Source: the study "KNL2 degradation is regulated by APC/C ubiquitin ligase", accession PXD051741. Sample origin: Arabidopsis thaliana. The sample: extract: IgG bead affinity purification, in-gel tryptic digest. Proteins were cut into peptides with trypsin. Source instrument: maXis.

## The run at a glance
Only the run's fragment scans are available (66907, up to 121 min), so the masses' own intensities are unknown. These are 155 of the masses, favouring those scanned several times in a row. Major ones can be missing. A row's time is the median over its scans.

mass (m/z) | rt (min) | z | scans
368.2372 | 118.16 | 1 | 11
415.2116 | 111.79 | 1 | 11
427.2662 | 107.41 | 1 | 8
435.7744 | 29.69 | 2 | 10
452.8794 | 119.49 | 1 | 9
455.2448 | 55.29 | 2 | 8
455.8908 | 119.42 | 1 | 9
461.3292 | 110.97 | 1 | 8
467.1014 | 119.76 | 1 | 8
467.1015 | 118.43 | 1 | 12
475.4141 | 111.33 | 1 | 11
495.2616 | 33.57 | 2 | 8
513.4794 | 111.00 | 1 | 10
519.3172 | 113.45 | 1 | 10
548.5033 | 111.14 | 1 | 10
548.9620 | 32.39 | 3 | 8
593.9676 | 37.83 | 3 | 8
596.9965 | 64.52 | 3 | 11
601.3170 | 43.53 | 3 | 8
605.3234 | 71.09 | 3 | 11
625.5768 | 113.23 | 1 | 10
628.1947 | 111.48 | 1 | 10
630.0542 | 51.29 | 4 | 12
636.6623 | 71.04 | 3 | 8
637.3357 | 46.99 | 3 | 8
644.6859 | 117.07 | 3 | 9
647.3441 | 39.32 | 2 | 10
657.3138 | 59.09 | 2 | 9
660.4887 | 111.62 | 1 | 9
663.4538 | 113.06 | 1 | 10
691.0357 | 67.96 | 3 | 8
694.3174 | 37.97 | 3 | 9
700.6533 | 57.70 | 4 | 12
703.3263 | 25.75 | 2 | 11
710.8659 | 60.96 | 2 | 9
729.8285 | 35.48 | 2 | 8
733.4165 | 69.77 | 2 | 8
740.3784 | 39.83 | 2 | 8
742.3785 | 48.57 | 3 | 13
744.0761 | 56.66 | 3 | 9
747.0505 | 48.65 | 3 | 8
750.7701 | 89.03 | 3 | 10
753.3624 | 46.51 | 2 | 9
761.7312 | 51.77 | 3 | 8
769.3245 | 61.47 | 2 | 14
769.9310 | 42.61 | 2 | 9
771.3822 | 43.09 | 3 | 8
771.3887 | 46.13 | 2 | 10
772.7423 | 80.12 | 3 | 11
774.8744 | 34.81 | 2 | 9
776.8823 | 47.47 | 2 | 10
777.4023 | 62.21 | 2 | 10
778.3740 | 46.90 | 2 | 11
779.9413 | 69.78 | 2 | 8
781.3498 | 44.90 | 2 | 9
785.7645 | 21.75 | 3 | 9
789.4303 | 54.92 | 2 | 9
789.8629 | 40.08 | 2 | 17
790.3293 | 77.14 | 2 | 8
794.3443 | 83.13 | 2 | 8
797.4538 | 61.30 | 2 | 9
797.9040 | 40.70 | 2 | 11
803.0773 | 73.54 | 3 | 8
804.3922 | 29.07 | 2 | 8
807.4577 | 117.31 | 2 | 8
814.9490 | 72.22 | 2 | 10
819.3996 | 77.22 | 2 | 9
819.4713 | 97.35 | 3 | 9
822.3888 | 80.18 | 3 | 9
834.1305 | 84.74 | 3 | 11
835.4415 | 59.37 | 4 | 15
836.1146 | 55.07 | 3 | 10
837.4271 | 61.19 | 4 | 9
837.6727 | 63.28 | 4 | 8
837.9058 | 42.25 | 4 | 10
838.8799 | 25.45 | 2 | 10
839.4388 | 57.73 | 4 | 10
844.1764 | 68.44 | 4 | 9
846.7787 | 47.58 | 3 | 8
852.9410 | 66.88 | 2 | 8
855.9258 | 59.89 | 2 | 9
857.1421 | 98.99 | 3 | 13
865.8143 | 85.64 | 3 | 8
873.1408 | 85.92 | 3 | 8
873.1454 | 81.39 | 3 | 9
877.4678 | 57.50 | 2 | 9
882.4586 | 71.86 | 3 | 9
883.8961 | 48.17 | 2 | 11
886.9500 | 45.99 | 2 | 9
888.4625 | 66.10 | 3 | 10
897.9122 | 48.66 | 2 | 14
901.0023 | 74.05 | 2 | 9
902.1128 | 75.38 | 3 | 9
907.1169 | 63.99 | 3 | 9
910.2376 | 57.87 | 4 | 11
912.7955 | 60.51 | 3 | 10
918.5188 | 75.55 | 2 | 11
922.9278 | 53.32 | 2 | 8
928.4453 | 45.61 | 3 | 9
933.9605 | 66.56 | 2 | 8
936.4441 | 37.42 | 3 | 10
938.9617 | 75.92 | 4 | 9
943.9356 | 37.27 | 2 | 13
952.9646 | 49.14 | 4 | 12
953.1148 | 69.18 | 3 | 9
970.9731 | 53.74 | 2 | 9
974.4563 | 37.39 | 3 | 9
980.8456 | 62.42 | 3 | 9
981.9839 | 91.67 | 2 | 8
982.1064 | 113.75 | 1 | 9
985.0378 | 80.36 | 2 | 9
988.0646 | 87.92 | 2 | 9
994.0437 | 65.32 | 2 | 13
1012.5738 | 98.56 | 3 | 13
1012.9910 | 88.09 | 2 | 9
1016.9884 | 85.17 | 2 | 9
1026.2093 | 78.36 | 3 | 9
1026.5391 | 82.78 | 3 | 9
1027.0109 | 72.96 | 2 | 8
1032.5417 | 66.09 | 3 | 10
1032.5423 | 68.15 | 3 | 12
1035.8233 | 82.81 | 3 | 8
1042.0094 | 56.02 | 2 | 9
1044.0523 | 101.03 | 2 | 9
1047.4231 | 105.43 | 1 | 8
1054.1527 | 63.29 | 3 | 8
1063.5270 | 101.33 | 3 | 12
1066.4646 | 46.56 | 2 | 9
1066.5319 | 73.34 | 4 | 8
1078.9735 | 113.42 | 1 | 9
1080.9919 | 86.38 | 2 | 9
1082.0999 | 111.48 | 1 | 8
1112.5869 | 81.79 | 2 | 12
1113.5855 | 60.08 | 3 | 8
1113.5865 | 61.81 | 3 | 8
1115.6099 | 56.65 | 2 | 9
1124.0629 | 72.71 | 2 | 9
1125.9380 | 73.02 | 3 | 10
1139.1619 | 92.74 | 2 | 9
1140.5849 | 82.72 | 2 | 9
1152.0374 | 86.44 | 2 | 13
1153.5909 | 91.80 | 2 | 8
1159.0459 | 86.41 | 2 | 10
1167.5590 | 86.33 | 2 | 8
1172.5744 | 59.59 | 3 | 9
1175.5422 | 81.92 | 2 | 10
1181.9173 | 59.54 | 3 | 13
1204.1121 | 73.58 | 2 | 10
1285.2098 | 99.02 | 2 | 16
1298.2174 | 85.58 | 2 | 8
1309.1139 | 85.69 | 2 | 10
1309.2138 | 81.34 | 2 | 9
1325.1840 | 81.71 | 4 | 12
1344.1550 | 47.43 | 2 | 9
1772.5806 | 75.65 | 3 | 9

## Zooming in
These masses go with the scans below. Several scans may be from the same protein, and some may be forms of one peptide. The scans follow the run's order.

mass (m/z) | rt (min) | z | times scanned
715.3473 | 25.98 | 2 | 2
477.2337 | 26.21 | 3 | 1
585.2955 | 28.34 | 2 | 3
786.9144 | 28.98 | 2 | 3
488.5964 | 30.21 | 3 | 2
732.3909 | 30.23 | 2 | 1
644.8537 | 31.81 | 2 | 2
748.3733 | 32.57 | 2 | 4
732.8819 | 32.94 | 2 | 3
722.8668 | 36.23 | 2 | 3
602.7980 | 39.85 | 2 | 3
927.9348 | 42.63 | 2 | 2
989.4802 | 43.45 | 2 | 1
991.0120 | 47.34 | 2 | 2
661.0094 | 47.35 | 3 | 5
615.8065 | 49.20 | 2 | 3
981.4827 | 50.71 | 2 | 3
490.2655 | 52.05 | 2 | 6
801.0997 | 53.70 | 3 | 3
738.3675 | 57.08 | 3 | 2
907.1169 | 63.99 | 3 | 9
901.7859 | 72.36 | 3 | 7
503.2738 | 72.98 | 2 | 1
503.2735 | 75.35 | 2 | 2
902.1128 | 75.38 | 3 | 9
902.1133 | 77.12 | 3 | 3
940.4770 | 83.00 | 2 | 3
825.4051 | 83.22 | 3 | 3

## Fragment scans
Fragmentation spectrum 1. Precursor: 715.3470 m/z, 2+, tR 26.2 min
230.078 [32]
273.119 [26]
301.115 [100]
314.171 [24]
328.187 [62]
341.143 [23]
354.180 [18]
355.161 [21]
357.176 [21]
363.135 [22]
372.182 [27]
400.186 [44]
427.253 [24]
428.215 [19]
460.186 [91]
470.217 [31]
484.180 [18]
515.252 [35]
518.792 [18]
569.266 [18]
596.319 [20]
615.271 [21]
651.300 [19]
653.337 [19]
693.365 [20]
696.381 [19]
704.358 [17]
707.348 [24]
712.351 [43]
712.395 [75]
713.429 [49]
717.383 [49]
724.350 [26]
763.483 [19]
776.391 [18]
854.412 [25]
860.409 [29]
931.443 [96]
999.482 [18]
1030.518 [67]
Candidate sequences:
- GGDAVVAHFEYHK [0.99]
Explained peaks: 230.078 b(3); 273.119 a(4); 301.115 b(4); 354.180 b(8)^2; 400.186 b(5); 707.348 b(8); 854.412 b(9); 860.409 y(6); 931.443 y(7); 1030.518 y(8)

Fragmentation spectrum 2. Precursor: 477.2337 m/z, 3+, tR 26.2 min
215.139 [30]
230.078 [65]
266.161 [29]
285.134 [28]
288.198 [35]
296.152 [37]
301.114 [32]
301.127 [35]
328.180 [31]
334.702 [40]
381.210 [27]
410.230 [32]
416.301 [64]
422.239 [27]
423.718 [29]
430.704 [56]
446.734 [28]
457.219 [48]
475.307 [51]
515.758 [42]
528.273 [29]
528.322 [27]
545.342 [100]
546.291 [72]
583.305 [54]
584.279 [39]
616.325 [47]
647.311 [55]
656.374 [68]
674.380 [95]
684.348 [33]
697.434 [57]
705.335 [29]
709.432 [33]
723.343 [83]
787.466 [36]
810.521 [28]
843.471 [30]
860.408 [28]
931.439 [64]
Same neutral mass as scan 1, at another charge and at about the same time. The peaks in common include that scan's b(3), b(4), y(6) and y(7).
Candidate sequences:
- GGDAVVAHFEYHK [0.99]
Explained peaks: 230.078 b(3); 266.161 y(2)-H2O; 301.114 b(4); 430.704 y(6)^2; 457.219 y(7)-H2O^2; 515.758 y(8)^2; 705.335 y(5)-H2O; 723.343 y(5); 860.408 y(6); 931.439 y(7)

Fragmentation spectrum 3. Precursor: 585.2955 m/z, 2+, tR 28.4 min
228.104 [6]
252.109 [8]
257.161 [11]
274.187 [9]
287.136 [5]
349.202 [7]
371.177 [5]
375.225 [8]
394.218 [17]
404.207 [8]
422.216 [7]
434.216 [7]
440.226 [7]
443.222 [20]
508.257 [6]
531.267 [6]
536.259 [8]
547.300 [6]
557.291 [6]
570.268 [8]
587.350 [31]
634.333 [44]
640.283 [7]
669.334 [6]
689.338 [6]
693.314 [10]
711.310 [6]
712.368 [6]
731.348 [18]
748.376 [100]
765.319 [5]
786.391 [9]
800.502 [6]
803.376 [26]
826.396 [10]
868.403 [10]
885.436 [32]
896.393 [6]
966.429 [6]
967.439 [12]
Candidate sequences:
- GGGLHNSC[+57.0215]IVR [0.99]
Explained peaks: 252.109 int HN; 257.161 y(2)-NH3; 274.187 y(2); 394.218 a(5); 404.207 b(5)-H2O; 422.216 b(5); 434.216 y(7)-H2O^2; 443.222 y(7)^2; 536.259 b(6); 547.300 y(4); 634.333 y(5); 731.348 y(6)-NH3; 748.376 y(6); 868.403 y(7)-NH3; 885.436 y(7)

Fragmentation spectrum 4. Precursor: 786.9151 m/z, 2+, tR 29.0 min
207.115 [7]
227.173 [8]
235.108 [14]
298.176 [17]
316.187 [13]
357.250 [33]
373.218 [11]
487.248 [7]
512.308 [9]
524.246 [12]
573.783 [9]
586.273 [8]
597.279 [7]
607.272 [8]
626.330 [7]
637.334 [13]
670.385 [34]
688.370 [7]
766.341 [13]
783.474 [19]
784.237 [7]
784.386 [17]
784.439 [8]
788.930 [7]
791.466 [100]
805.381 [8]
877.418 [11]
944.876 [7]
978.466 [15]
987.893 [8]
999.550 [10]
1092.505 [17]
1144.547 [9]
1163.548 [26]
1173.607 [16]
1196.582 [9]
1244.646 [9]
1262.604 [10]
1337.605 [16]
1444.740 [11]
Candidate sequences:
- KAEASSSEIPSIPTR [0.99]
Explained peaks: 298.176 int IPS; 373.218 y(3); 487.248 b(5); 670.385 y(6); 783.474 y(7); 999.550 y(9); 1173.607 y(11); 1244.646 y(12); 1444.740 y(14)

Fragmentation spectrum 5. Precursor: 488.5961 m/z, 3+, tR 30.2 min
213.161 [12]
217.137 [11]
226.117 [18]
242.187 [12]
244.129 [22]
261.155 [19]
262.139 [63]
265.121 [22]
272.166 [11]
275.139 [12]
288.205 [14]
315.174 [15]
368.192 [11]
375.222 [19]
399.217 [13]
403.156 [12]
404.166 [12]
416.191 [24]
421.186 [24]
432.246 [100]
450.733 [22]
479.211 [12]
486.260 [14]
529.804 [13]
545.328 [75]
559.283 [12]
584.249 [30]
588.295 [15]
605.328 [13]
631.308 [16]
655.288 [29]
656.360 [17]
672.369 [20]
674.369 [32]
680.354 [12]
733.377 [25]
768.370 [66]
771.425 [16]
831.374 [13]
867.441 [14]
Candidate sequences:
- LKEYANAEIGLDK [0.99]
Explained peaks: 242.187 b(2); 244.129 y(2)-H2O; 262.139 y(2); 375.222 y(3); 432.246 y(4); 545.328 y(5); 605.328 b(5); 656.360 y(6)-H2O; 674.369 y(6)

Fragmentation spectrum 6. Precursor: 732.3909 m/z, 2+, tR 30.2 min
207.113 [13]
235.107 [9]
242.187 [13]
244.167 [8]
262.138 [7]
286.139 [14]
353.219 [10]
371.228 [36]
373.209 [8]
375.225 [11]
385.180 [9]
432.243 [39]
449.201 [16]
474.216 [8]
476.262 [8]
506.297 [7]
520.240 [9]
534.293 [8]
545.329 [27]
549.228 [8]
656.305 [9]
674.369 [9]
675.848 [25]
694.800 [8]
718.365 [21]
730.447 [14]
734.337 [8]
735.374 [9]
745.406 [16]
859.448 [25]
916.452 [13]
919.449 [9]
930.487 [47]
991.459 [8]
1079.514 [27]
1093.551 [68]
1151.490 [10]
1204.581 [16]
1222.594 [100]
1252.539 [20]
Same neutral mass as scan 5, at another charge and at about the same time. Recurring here: scan 5's b(2), y(2), y(3), y(4), y(5) and y(6).
Candidate sequences:
- LKEYANAEIGLDK [0.99]
Explained peaks: 207.113 int YA-CO; 235.107 int YA; 242.187 b(2); 262.138 y(2); 286.139 int GLD; 353.219 b(3)-H2O; 371.228 b(3); 373.209 y(7)^2; 375.225 y(3); 432.243 y(4); 506.297 a(4); 534.293 b(4); 545.329 y(5); 674.369 y(6); 675.848 y(12)^2; 745.406 y(7); 859.448 y(8); 919.449 b(8); 930.487 y(9); 1093.551 y(10); 1204.581 y(11)-H2O; 1222.594 y(11)

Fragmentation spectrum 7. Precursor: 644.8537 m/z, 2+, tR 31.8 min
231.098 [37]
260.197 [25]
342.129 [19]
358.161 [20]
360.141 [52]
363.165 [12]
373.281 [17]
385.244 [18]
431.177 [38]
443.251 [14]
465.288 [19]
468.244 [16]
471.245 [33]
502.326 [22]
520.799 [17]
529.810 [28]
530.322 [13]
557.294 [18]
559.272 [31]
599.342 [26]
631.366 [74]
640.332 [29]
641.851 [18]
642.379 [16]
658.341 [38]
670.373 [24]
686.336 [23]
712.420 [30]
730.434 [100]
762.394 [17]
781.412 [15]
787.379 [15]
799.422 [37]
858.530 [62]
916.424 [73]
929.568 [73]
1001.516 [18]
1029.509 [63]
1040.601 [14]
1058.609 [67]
Candidate sequences:
- TEEAKVEELIK [0.99]
Explained peaks: 231.098 b(2); 260.197 y(2); 342.129 b(3)-H2O; 358.161 int VEE; 360.141 b(3); 373.281 y(3); 431.177 b(4); 465.288 y(8)^2; 471.245 int VEEL; 502.326 y(4); 520.799 y(9)-H2O^2; 529.810 y(9)^2; 559.272 b(5); 631.366 y(5); 640.332 b(6)-H2O; 658.341 b(6); 712.420 y(6)-H2O; 730.434 y(6); 787.379 b(7); 858.530 y(7); 916.424 b(8); 929.568 y(8); 1001.516 a(9); 1029.509 b(9); 1040.601 y(9)-H2O; 1058.609 y(9)

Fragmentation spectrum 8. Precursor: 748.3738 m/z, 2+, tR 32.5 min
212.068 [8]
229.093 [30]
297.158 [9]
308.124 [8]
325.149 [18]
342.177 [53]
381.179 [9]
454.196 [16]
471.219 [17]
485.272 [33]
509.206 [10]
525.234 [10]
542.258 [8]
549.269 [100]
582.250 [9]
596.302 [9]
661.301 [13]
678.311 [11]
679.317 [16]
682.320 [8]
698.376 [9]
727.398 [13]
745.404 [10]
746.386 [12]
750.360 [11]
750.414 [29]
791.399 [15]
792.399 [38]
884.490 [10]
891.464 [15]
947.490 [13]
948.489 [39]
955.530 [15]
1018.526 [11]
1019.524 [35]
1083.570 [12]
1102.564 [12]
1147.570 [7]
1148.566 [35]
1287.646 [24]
Candidate sequences:
- AHNADVNVISWNR [0.90]
Explained peaks: 485.272 y(8)-H2O^2; 509.206 b(5); 1102.564 y(9); 1287.646 y(11)

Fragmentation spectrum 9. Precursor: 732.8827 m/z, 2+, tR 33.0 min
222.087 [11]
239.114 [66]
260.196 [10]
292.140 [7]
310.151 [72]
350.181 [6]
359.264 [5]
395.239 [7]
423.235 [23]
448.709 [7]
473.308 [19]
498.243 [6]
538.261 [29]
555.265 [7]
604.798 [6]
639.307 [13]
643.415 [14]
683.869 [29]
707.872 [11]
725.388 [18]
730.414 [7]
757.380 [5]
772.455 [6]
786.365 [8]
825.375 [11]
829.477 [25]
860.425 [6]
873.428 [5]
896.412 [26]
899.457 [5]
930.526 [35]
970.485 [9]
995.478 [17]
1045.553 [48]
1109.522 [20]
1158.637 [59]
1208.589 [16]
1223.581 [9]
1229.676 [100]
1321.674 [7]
Candidate sequences: not identified

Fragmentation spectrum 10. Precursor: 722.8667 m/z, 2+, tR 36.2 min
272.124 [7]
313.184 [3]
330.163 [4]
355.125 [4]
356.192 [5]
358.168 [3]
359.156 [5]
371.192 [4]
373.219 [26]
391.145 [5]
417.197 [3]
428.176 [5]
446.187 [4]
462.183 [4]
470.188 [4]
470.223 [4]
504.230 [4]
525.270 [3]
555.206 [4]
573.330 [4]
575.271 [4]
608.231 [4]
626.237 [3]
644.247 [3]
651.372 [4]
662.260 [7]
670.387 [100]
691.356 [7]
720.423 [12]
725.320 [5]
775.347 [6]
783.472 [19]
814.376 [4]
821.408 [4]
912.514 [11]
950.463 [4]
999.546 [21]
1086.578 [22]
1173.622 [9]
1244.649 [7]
Against scan 4, this peptide measures about 128.10 Da lighter. The peaks in common include scan 4's y(3), y(6), y(7), y(9) and y(12). Shifted by that mass: that scan's b(5) to 359.156 (b(4) here).
Candidate sequences:
- AEASSSEIPSIPTR [0.99]
Explained peaks: 272.124 b(3); 330.163 int SEI; 356.192 y(3)-NH3; 359.156 b(4); 373.219 y(3); 391.145 int SSSE; 417.197 int SSEI; 428.176 b(5)-H2O; 446.187 b(5); 573.330 y(5); 644.247 b(7)-H2O; 662.260 b(7); 670.387 y(6); 775.347 b(8); 783.472 y(7); 912.514 y(8); 999.546 y(9); 1086.578 y(10); 1244.649 y(12)

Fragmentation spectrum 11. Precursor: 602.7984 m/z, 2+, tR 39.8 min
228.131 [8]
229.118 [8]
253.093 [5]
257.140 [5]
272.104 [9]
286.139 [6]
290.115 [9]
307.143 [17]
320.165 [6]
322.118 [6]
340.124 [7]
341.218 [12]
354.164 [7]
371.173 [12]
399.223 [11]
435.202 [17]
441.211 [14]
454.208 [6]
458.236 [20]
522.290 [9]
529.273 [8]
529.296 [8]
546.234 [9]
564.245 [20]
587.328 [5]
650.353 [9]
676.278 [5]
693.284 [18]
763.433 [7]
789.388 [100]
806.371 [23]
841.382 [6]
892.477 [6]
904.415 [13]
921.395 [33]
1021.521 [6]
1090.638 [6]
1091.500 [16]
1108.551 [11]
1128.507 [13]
Candidate sequences:
- LGIDLEEGAC[+57.0215]K [0.99]
Explained peaks: 286.139 int GID; 290.115 y(2)-NH3; 307.143 y(2); 399.223 b(4); 435.202 y(4); 546.234 y(5)-H2O; 564.245 y(5); 693.284 y(6); 806.371 y(7); 921.395 y(8); 1091.500 y(10)

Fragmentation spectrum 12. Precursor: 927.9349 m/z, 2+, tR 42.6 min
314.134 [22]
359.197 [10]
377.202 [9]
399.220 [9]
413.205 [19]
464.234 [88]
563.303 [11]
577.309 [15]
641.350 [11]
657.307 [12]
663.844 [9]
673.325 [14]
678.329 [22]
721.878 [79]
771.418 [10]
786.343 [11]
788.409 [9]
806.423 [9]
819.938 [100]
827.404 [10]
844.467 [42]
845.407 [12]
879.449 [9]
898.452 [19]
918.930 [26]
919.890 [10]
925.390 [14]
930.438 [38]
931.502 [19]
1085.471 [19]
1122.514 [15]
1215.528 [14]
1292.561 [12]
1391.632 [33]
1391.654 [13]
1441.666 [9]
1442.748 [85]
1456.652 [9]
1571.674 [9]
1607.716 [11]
Compared with scan 11, this peptide measures about 650.27 Da heavier. The peaks in common include scan 11's b(4). Moved by the same mass: that scan's y(4) to 1085.471 (y(10) here), y(7) to 1456.652 (y(13) here), y(8) to 1571.674 (y(14) here).
Candidate sequences:
- LGIDLEEGAC[+47.9847]KDVSETK [0.90]
Explained peaks: 359.197 y(3)-H2O; 377.202 y(3); 399.220 b(4); 464.234 y(4); 563.303 y(5); 641.350 b(6); 678.329 y(6); 786.343 y(14)^2; 788.409 y(7)-H2O; 806.423 y(7); 827.404 b(8); 898.452 b(9); 918.930 precursor-H2O^2; 1085.471 y(10); 1292.561 b(12); 1391.632 b(13); 1456.652 y(13); 1571.674 y(14); 1607.716 b(15)

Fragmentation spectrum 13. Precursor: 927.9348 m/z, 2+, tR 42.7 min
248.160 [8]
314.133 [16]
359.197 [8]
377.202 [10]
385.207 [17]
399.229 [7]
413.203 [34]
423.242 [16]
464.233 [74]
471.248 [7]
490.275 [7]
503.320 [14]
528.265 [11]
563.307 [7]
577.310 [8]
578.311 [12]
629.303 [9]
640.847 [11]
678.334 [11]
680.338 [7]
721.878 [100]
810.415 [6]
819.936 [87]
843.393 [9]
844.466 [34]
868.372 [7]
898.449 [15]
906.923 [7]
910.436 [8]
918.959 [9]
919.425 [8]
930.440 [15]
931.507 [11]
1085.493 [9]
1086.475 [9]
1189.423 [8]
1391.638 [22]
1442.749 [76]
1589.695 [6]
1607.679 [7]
The same precursor as scan 12 and at about the same time. The peaks in common include scan 12's b(4), b(9), b(13), y(3), y(4), y(5), y(6) and y(10).
Candidate sequences:
- LGIDLEEGAC[+47.9847]KDVSETK [0.90]
Explained peaks: 248.160 y(2); 359.197 y(3)-H2O; 377.202 y(3); 399.229 b(4); 464.233 y(4); 471.248 int IDLE; 563.307 y(5); 678.334 y(6); 898.449 b(9); 919.425 precursor-NH3^2; 1085.493 y(10); 1391.638 b(13); 1589.695 b(15)-H2O; 1607.679 b(15)

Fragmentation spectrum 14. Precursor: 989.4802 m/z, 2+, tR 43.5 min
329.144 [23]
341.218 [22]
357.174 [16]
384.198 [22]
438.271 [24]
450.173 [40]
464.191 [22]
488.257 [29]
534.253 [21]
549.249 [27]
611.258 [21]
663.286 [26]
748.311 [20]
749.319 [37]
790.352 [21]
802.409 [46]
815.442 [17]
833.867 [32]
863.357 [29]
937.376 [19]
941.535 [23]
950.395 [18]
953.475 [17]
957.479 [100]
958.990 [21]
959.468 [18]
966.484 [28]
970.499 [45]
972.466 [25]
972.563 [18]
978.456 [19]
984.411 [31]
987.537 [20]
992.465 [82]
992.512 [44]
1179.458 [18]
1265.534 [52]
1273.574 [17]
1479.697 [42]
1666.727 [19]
Candidate sequences:
- VIVSGGSIGEM[+15.9949]ALHFC[+57.0215]ER [0.90]
Explained peaks: 438.271 b(5)-H2O; 464.191 y(3); 611.258 y(4); 748.311 y(5); 790.352 y(14)^2; 833.867 y(15)^2; 957.479 precursor-CH4SO^2; 1265.534 y(10); 1666.727 y(15)

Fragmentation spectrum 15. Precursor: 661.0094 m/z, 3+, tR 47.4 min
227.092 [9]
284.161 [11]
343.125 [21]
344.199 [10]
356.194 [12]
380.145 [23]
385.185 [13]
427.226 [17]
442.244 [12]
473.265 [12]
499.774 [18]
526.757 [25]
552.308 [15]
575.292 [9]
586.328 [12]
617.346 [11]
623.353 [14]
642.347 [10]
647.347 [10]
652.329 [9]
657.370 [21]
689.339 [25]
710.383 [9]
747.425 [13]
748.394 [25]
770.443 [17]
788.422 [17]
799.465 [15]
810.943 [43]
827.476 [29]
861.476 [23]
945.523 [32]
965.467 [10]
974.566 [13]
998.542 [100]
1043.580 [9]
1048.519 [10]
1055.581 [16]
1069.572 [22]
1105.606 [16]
Candidate sequences:
- DGTSPVLNQAPLVNFSGHK [0.90]
Explained peaks: 284.161 int SPV; 343.125 b(4)-H2O; 356.194 int LNQ; 427.226 int LNQA; 442.244 y(8)-H2O^2; 499.774 y(9)^2; 575.292 y(5); 623.353 int PVLNQA; 652.329 b(7)-H2O; 689.339 y(6); 810.943 y(15)^2; 965.467 b(10)-H2O; 998.542 y(9); 1069.572 y(10)

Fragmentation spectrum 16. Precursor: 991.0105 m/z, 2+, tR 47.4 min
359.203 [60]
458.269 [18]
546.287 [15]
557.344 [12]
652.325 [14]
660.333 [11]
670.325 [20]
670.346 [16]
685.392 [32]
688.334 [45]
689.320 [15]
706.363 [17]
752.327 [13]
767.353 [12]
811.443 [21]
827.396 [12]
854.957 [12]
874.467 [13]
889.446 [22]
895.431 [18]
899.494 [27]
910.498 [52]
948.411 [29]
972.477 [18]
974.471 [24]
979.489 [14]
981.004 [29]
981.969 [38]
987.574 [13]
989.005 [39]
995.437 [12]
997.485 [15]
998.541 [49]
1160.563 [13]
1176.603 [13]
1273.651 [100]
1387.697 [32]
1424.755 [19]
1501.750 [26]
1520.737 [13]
Candidate sequences:
- DGTSPVLNQAPLVNFSGHK [0.60]
- something unlisted [0.40]
Explained peaks: 652.325 b(7)-H2O; 670.346 b(7); 767.353 b(8)-NH3; 895.431 b(9)-NH3; 998.541 y(9); 1176.603 b(12)-NH3; 1424.755 y(13)

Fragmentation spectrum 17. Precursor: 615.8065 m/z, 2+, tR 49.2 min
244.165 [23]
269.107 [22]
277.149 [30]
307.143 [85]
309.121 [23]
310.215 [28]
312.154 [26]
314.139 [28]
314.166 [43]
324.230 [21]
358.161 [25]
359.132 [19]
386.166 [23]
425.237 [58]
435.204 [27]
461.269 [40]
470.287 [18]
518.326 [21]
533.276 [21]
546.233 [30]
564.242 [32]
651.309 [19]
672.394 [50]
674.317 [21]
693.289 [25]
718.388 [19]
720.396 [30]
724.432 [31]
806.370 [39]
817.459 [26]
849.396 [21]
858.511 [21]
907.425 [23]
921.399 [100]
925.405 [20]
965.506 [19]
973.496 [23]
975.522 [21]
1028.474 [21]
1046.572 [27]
Against scan 11, this peptide measures about 26.02 Da heavier. Recurring here: that scan's y(2), y(4), y(5), y(6), y(7) and y(8). Shifted by that mass: scan 11's b(4) to 425.237.
Candidate sequences:
- [+26.0157]-LGIDLEEGAC[+57.0215]K [0.90]
Explained peaks: 307.143 y(2); 310.215 b(3); 358.161 int DLE; 425.237 b(4); 435.204 y(4); 546.233 y(5)-H2O; 564.242 y(5); 693.289 y(6); 806.370 y(7); 921.399 y(8)

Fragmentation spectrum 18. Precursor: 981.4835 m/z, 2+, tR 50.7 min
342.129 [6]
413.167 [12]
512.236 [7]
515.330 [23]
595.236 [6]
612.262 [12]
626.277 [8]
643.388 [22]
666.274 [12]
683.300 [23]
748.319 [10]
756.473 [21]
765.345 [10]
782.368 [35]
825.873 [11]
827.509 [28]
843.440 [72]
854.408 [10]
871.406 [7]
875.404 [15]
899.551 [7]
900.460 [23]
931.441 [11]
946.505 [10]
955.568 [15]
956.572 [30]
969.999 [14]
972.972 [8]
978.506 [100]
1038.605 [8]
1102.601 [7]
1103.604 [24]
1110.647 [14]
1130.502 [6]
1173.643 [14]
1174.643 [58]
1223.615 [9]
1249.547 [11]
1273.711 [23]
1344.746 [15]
Compared with scan 14, this peptide measures about 15.99 Da lighter. Recurring here: scan 14's y(5). Shifted by that mass, divided by the ion's charge: that scan's y(10) to 1249.547, y(15)^2 to 825.873.
Candidate sequences:
- VIVSGGSIGEMALHFC[+57.0215]ER [0.90]
Explained peaks: 748.319 y(5); 825.873 y(15)^2; 875.404 y(16)^2; 972.972 precursor-NH3^2; 1249.547 y(10)

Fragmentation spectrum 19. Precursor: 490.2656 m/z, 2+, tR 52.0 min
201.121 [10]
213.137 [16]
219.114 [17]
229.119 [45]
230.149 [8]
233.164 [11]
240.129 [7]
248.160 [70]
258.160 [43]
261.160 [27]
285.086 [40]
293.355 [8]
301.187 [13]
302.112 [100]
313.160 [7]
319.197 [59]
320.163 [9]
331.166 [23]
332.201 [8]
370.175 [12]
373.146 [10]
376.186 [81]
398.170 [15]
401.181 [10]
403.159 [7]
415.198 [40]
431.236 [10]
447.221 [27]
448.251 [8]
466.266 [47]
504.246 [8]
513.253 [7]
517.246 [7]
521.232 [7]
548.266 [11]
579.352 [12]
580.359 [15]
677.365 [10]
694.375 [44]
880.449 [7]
Candidate sequences:
- VWDLFATK [0.99]
Explained peaks: 230.149 y(2)-H2O; 248.160 y(2); 258.160 a(2); 301.187 y(3)-H2O; 319.197 y(3); 376.186 int DLF; 401.181 b(3); 415.198 int WDL; 447.221 int DLFA; 448.251 y(4)-H2O; 466.266 y(4); 579.352 y(5); 694.375 y(6); 880.449 y(7)

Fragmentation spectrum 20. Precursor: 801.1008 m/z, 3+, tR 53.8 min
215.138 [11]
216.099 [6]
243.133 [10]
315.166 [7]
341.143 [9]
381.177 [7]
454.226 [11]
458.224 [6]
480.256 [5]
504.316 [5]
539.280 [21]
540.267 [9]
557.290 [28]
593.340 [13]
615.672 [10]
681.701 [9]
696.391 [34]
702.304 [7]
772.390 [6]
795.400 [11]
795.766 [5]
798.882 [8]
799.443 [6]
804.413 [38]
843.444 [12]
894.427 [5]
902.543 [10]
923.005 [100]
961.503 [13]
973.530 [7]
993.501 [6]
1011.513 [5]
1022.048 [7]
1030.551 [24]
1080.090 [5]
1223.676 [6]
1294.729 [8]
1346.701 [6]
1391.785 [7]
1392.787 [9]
Candidate sequences:
- ELVNTPQDLPPQLLFVHQGQK [0.90]
Explained peaks: 215.138 a(2); 216.099 int NT; 243.133 b(2); 315.166 y(3)-NH3; 341.143 int PQD; 539.280 b(5)-H2O; 540.267 b(5)-NH3; 557.290 b(5); 696.391 y(6); 843.444 y(7); 923.005 y(16)^2; 973.530 y(17)^2; 993.501 b(9)-NH3; 1022.048 y(18)-NH3^2; 1030.551 y(18)^2; 1080.090 y(19)^2; 1294.729 y(11); 1391.785 y(12); 1392.787 y(12)+i

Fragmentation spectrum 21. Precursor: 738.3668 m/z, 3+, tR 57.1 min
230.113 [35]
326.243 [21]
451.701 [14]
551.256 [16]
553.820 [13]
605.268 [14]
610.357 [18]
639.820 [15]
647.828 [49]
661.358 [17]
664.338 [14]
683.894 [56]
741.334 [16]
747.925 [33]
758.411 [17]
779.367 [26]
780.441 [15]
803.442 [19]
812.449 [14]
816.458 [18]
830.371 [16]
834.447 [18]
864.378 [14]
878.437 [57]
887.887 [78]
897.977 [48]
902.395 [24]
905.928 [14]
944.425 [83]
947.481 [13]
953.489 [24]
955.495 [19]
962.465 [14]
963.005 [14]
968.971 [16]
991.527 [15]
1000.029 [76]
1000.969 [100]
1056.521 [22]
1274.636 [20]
Candidate sequences: unknown

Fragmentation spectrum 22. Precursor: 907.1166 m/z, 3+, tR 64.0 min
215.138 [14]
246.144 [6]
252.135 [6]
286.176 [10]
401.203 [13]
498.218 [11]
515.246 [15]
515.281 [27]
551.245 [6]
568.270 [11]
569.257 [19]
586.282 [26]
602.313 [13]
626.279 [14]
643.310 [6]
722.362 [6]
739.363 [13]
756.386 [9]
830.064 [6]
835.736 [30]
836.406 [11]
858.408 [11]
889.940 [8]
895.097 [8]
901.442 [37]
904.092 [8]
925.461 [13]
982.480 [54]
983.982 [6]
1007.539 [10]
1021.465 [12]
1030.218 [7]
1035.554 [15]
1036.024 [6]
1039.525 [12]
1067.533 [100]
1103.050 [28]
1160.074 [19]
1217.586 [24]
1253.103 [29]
Candidate sequences:
- TLADNAGLNAM[+15.9949]EIIAALYTGHGSGNTK [0.90]
Explained peaks: 215.138 b(2); 286.176 b(3); 401.203 b(4); 498.218 b(5)-NH3; 515.246 b(5); 568.270 b(6)-H2O; 569.257 b(6)-NH3; 586.282 b(6); 626.279 b(7)-NH3; 643.310 b(7); 739.363 b(8)-NH3; 756.386 b(8); 835.736 y(25)^3; 858.408 y(9); 889.940 y(17)^2; 901.442 precursor-NH3^3; 925.461 y(18)^2; 982.480 y(19)^2; 1021.465 y(10); 1067.533 y(21)^2; 1103.050 y(22)^2; 1160.074 y(23)^2; 1217.586 y(24)^2; 1253.103 y(25)^2

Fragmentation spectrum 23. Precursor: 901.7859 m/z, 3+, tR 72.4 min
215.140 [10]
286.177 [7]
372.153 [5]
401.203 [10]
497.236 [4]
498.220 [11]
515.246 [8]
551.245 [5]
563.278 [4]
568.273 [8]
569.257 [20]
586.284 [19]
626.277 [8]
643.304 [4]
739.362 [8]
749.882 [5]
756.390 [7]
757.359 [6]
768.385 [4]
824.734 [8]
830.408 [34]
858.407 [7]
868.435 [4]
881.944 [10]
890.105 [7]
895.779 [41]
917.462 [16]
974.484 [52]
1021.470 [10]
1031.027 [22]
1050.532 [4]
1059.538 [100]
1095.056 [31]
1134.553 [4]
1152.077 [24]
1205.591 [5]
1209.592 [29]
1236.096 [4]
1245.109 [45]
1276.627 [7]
Compared with scan 22, the neutral mass is about 15.99 Da lighter. The peaks in common include scan 22's b(3), b(4), b(5), b(6), b(7), b(8), y(9) and y(10). Shifted by that mass, divided by the ion's charge: scan 22's y(17)^2 to 881.944, y(18)^2 to 917.462, y(19)^2 to 974.484, y(21)^2 to 1059.538, y(22)^2 to 1095.056.
Candidate sequences:
- TLADNAGLNAMEIIAALYTGHGSGNTK [0.99]
Explained peaks: 215.140 b(2); 286.177 b(3); 372.153 int ADNA; 401.203 b(4); 497.236 b(5)-H2O; 498.220 b(5)-NH3; 515.246 b(5); 563.278 y(6); 568.273 b(6)-H2O; 569.257 b(6)-NH3; 586.284 b(6); 626.277 b(7)-NH3; 643.304 b(7); 739.362 b(8)-NH3; 756.390 b(8); 757.359 y(8); 830.408 y(25)^3; 858.407 y(9); 881.944 y(17)^2; 895.779 precursor-H2O^3; 917.462 y(18)^2; 974.484 y(19)^2; 1021.470 y(10); 1031.027 y(20)^2; 1050.532 y(21)-H2O^2; 1059.538 y(21)^2; 1095.056 y(22)^2; 1134.553 y(11); 1152.077 y(23)^2; 1205.591 y(12); 1209.592 y(24)^2; 1236.096 y(25)-H2O^2; 1245.109 y(25)^2; 1276.627 y(13)

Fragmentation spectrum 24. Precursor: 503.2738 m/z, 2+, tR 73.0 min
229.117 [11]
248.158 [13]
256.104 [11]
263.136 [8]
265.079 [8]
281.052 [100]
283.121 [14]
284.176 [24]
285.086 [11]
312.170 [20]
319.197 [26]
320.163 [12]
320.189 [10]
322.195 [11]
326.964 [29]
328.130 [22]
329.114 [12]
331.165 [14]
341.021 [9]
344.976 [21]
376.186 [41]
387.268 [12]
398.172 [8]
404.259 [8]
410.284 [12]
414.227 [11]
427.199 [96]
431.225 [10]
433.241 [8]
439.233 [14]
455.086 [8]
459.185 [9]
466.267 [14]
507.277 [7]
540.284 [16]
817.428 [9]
Compared with scan 19, the neutral mass is about 26.02 Da heavier. The peaks in common include that scan's y(2), y(3) and y(4). Moved by the same mass: scan 19's b(3) to 427.199.
Candidate sequences:
- [+26.0157]-VWDLFATK [0.90]
Explained peaks: 248.158 y(2); 284.176 a(2); 312.170 b(2); 319.197 y(3); 320.163 int FAT; 376.186 int DLF; 427.199 b(3); 466.267 y(4); 540.284 b(4)

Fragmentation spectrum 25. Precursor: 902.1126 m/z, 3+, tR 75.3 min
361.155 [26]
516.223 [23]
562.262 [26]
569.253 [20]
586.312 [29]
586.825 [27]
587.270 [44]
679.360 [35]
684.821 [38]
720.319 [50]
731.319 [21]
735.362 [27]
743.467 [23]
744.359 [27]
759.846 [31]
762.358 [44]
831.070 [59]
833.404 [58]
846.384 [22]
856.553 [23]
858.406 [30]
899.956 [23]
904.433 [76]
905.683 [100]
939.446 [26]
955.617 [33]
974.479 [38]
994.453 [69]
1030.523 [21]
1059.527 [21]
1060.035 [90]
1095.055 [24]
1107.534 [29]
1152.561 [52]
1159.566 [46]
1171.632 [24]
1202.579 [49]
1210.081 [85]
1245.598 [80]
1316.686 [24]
Compared with scan 23, the neutral mass is about 0.98 Da heavier. Recurring here: that scan's y(9), y(19)^2, y(21)^2 and y(22)^2. Moved by the same mass, divided by the ion's charge: scan 23's b(5) to 516.223, b(6) to 587.270, y(23)^2 to 1152.561, y(24)^2 to 1210.081, y(25)^2 to 1245.598.
Candidate sequences:
- TLADN[+0.9840]AGLNAMEIIAALYTGHGSGNTK [0.90]
Explained peaks: 516.223 b(5); 569.253 b(6)-H2O; 587.270 b(6); 858.406 y(9); 974.479 y(19)^2; 1059.527 y(21)^2; 1095.055 y(22)^2; 1152.561 y(23)^2; 1210.081 y(24)^2; 1245.598 y(25)^2

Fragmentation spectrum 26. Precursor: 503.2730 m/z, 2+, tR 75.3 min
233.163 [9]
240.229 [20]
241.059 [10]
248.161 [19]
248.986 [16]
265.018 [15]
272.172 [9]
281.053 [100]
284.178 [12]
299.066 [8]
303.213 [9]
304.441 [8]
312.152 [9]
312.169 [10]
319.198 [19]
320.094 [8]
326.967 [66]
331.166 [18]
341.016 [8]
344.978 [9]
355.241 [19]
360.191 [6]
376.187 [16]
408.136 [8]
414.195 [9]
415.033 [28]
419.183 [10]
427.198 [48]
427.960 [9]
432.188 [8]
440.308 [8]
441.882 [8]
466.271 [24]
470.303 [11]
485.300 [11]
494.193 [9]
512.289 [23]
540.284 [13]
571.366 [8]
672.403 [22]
The same precursor as scan 24, but 2 min later. The peaks in common include that scan's b(2), b(3), b(4), y(2), y(3) and y(4).
Candidate sequences:
- [+26.0157]-VWDLFATK [0.90]
Explained peaks: 248.161 y(2); 284.178 a(2); 312.169 b(2); 319.198 y(3); 376.187 int DLF; 427.198 b(3); 466.271 y(4); 512.289 a(4); 540.284 b(4)

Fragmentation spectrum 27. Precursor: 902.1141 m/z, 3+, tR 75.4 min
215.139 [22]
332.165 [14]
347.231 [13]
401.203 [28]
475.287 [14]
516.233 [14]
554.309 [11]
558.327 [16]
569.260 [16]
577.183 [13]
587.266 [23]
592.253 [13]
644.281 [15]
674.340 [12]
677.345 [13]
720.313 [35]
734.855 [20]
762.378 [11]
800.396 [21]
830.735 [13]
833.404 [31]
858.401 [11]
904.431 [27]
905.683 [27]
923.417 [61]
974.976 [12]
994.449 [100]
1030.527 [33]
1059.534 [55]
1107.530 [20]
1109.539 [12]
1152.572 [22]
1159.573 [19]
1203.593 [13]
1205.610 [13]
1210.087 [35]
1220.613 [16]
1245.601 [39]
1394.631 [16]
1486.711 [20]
Same precursor as scan 25 and at about the same time. The peaks in common include that scan's b(5), b(6), y(9), y(21)^2, y(23)^2, y(24)^2 and y(25)^2.
Candidate sequences:
- TLADN[+0.9840]AGLNAMEIIAALYTGHGSGNTK [0.90]
Explained peaks: 215.139 b(2); 401.203 b(4); 516.233 b(5); 569.260 b(6)-H2O; 587.266 b(6); 644.281 b(7); 830.735 y(25)^3; 858.401 y(9); 1059.534 y(21)^2; 1152.572 y(23)^2; 1205.610 y(12); 1210.087 y(24)^2; 1245.601 y(25)^2

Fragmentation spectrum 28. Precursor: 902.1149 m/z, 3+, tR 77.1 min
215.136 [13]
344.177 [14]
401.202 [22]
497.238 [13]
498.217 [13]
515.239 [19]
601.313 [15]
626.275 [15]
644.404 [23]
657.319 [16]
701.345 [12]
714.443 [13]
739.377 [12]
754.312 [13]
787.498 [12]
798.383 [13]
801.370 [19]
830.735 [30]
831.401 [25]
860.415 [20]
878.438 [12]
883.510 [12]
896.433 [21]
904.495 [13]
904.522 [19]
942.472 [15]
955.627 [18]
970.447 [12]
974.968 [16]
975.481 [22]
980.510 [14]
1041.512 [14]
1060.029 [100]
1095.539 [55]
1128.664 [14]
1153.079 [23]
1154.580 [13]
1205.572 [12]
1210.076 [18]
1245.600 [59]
The same precursor as scan 27, but 2 min later. A modification may sit on another residue here, which would move the fragments between the two sites. Shared peaks include that scan's b(2), b(4), y(24)^2, y(25)^2 and y(25)^3.
Candidate sequences:
- TLADNAGLN[+0.9840]AMEIIAALYTGHGSGNTK [0.65]
- something unlisted [0.35]
Explained peaks: 215.136 b(2); 401.202 b(4); 497.238 b(5)-H2O; 498.217 b(5)-NH3; 515.239 b(5); 626.275 b(7)-NH3; 830.735 y(25)^3; 896.433 precursor-NH3^3; 974.968 y(19)^2; 1060.029 y(21)^2; 1095.539 y(22)^2; 1205.572 y(12); 1210.076 y(24)^2; 1245.600 y(25)^2

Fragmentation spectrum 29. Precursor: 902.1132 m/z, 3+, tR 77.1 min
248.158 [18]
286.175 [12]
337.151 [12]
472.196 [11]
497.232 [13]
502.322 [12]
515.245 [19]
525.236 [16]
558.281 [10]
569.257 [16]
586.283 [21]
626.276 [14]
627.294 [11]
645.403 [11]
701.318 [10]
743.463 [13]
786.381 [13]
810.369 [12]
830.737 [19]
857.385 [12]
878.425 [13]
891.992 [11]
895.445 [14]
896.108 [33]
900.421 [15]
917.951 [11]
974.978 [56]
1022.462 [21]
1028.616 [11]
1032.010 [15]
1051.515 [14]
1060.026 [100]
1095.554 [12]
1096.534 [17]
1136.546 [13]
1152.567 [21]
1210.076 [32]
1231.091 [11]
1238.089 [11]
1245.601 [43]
Same precursor as scan 25, but 2 min later. A modification may sit on another residue here, which would move the fragments between the two sites. The peaks in common include that scan's y(23)^2, y(24)^2 and y(25)^2.
Candidate sequences:
- TLADNAGLNAMEIIAALYTGHGSGN[+0.9840]TK [0.85]
- something unlisted [0.15]
Explained peaks: 248.158 y(2); 286.175 b(3); 497.232 b(5)-H2O; 515.245 b(5); 569.257 b(6)-NH3; 586.283 b(6); 626.276 b(7)-NH3; 701.318 y(7); 830.737 y(25)^3; 896.108 precursor-H2O^3; 917.951 y(18)^2; 974.978 y(19)^2; 1022.462 y(10); 1051.515 y(21)-NH3^2; 1060.026 y(21)^2; 1095.554 y(22)^2; 1152.567 y(23)^2; 1210.076 y(24)^2; 1245.601 y(25)^2

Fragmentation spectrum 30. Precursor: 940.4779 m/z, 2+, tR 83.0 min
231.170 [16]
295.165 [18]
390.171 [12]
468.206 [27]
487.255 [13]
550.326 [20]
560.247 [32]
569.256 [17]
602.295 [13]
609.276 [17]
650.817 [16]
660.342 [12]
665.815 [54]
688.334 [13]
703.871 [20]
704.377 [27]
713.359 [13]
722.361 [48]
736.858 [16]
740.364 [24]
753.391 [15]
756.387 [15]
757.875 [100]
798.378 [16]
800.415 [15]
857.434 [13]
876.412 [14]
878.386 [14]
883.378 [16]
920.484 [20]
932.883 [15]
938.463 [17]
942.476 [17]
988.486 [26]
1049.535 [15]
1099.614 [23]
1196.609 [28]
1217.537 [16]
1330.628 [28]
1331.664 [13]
Candidate sequences:
- TLADNAGLNAM[+15.9949]EIIAALY [0.60]
- something unlisted [0.40]
Explained peaks: 295.165 y(2); 550.326 y(5); 569.256 b(6)-NH3; 756.387 b(8); 1217.537 b(12); 1330.628 b(13)

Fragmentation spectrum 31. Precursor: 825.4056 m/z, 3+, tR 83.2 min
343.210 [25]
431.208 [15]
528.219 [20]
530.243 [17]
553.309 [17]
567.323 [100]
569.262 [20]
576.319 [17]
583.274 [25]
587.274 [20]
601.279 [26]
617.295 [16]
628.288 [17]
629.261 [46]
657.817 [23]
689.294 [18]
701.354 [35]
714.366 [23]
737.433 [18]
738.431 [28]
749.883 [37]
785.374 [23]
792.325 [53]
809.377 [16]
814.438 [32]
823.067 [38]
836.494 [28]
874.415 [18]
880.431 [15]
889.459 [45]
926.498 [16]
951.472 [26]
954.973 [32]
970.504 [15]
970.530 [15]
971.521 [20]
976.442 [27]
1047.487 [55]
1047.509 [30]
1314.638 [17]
Against scan 23, the neutral mass is about 229.14 Da lighter. Moved by the same mass: that scan's y(8) to 528.219 (y(6) here), y(9) to 629.261 (y(7) here), y(10) to 792.325 (y(8) here), y(12) to 976.442 (y(10) here), y(13) to 1047.487 (y(11) here).
Candidate sequences:
- TLADNAGLNAMEIIAALYTGHGSGN [0.90]
Explained peaks: 528.219 y(6); 569.262 b(6)-NH3; 629.261 y(7); 792.325 y(8); 976.442 y(10); 1047.487 y(11); 1314.638 b(13)

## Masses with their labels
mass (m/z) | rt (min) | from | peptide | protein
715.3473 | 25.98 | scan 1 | GGDAVVAHFEYHK | HTD1
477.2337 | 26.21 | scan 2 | GGDAVVAHFEYHK | HTD1
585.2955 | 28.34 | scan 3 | GGGLHNSC[+57.0215]IVR | CCT8
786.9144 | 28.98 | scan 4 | KAEASSSEIPSIPTR | HTD1
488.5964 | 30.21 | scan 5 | LKEYANAEIGLDK | CCT8
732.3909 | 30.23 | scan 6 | LKEYANAEIGLDK | CCT8
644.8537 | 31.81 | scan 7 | TEEAKVEELIK | CCT8
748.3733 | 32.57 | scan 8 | AHNADVNVISWNR | HTD1
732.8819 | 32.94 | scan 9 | not assigned | -
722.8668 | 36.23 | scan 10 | AEASSSEIPSIPTR | HTD1
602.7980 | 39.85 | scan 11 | LGIDLEEGAC[+57.0215]K | CCT8
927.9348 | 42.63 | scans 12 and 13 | LGIDLEEGAC[+47.9847]KDVSETK | CCT8
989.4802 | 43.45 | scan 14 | VIVSGGSIGEM[+15.9949]ALHFC[+57.0215]ER | CCT8
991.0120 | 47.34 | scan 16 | DGTSPVLNQAPLVNFSGHK (uncertain) | HTD1, if the peptide is right
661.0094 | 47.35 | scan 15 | DGTSPVLNQAPLVNFSGHK | HTD1
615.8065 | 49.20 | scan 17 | [+26.0157]-LGIDLEEGAC[+57.0215]K | CCT8
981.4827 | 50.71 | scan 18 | VIVSGGSIGEMALHFC[+57.0215]ER | CCT8
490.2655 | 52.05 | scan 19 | VWDLFATK | CCT8
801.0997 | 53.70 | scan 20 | ELVNTPQDLPPQLLFVHQGQK | HTD1
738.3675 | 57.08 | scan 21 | not assigned | -
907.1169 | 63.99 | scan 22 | TLADNAGLNAM[+15.9949]EIIAALYTGHGSGNTK | CCT8
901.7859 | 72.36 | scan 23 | TLADNAGLNAMEIIAALYTGHGSGNTK | CCT8
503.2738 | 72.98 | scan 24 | [+26.0157]-VWDLFATK | CCT8
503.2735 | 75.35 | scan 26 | [+26.0157]-VWDLFATK | CCT8
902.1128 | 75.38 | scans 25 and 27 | TLADN[+0.9840]AGLNAMEIIAALYTGHGSGNTK | CCT8
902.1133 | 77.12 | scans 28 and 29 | TLADNAGLNAMEIIAALYTGHGSGN[+0.9840]TK | CCT8
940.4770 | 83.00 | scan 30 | TLADNAGLNAM[+15.9949]EIIAALY (uncertain) | CCT8, if the peptide is right
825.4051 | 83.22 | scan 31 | TLADNAGLNAMEIIAALYTGHGSGN | CCT8

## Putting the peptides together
- Scans 1, 2, 4, 8, 10, 15 and 20: 6 peptides of Protein HEAT STRESS TOLERANT DWD 1 (HTD1, Q9ZUN8). These scans cover residues 16-30, 205-223, 311-323, 348-360 and 408-428 of its 469 residues. Scan 16 may belong here too.
- Scans 3, 5, 6, 7, 11, 12, 13, 14, 17, 18, 19, 22, 23, 24, 25, 26, 27, 29 and 31: 9 peptides of T-complex protein 1 subunit theta (CCT8, Q94K05). These scans cover residues 212-222, 274-284, 293-310, 426-438 and 454-505 of its 549 residues. Scans 28 and 30 may belong here too.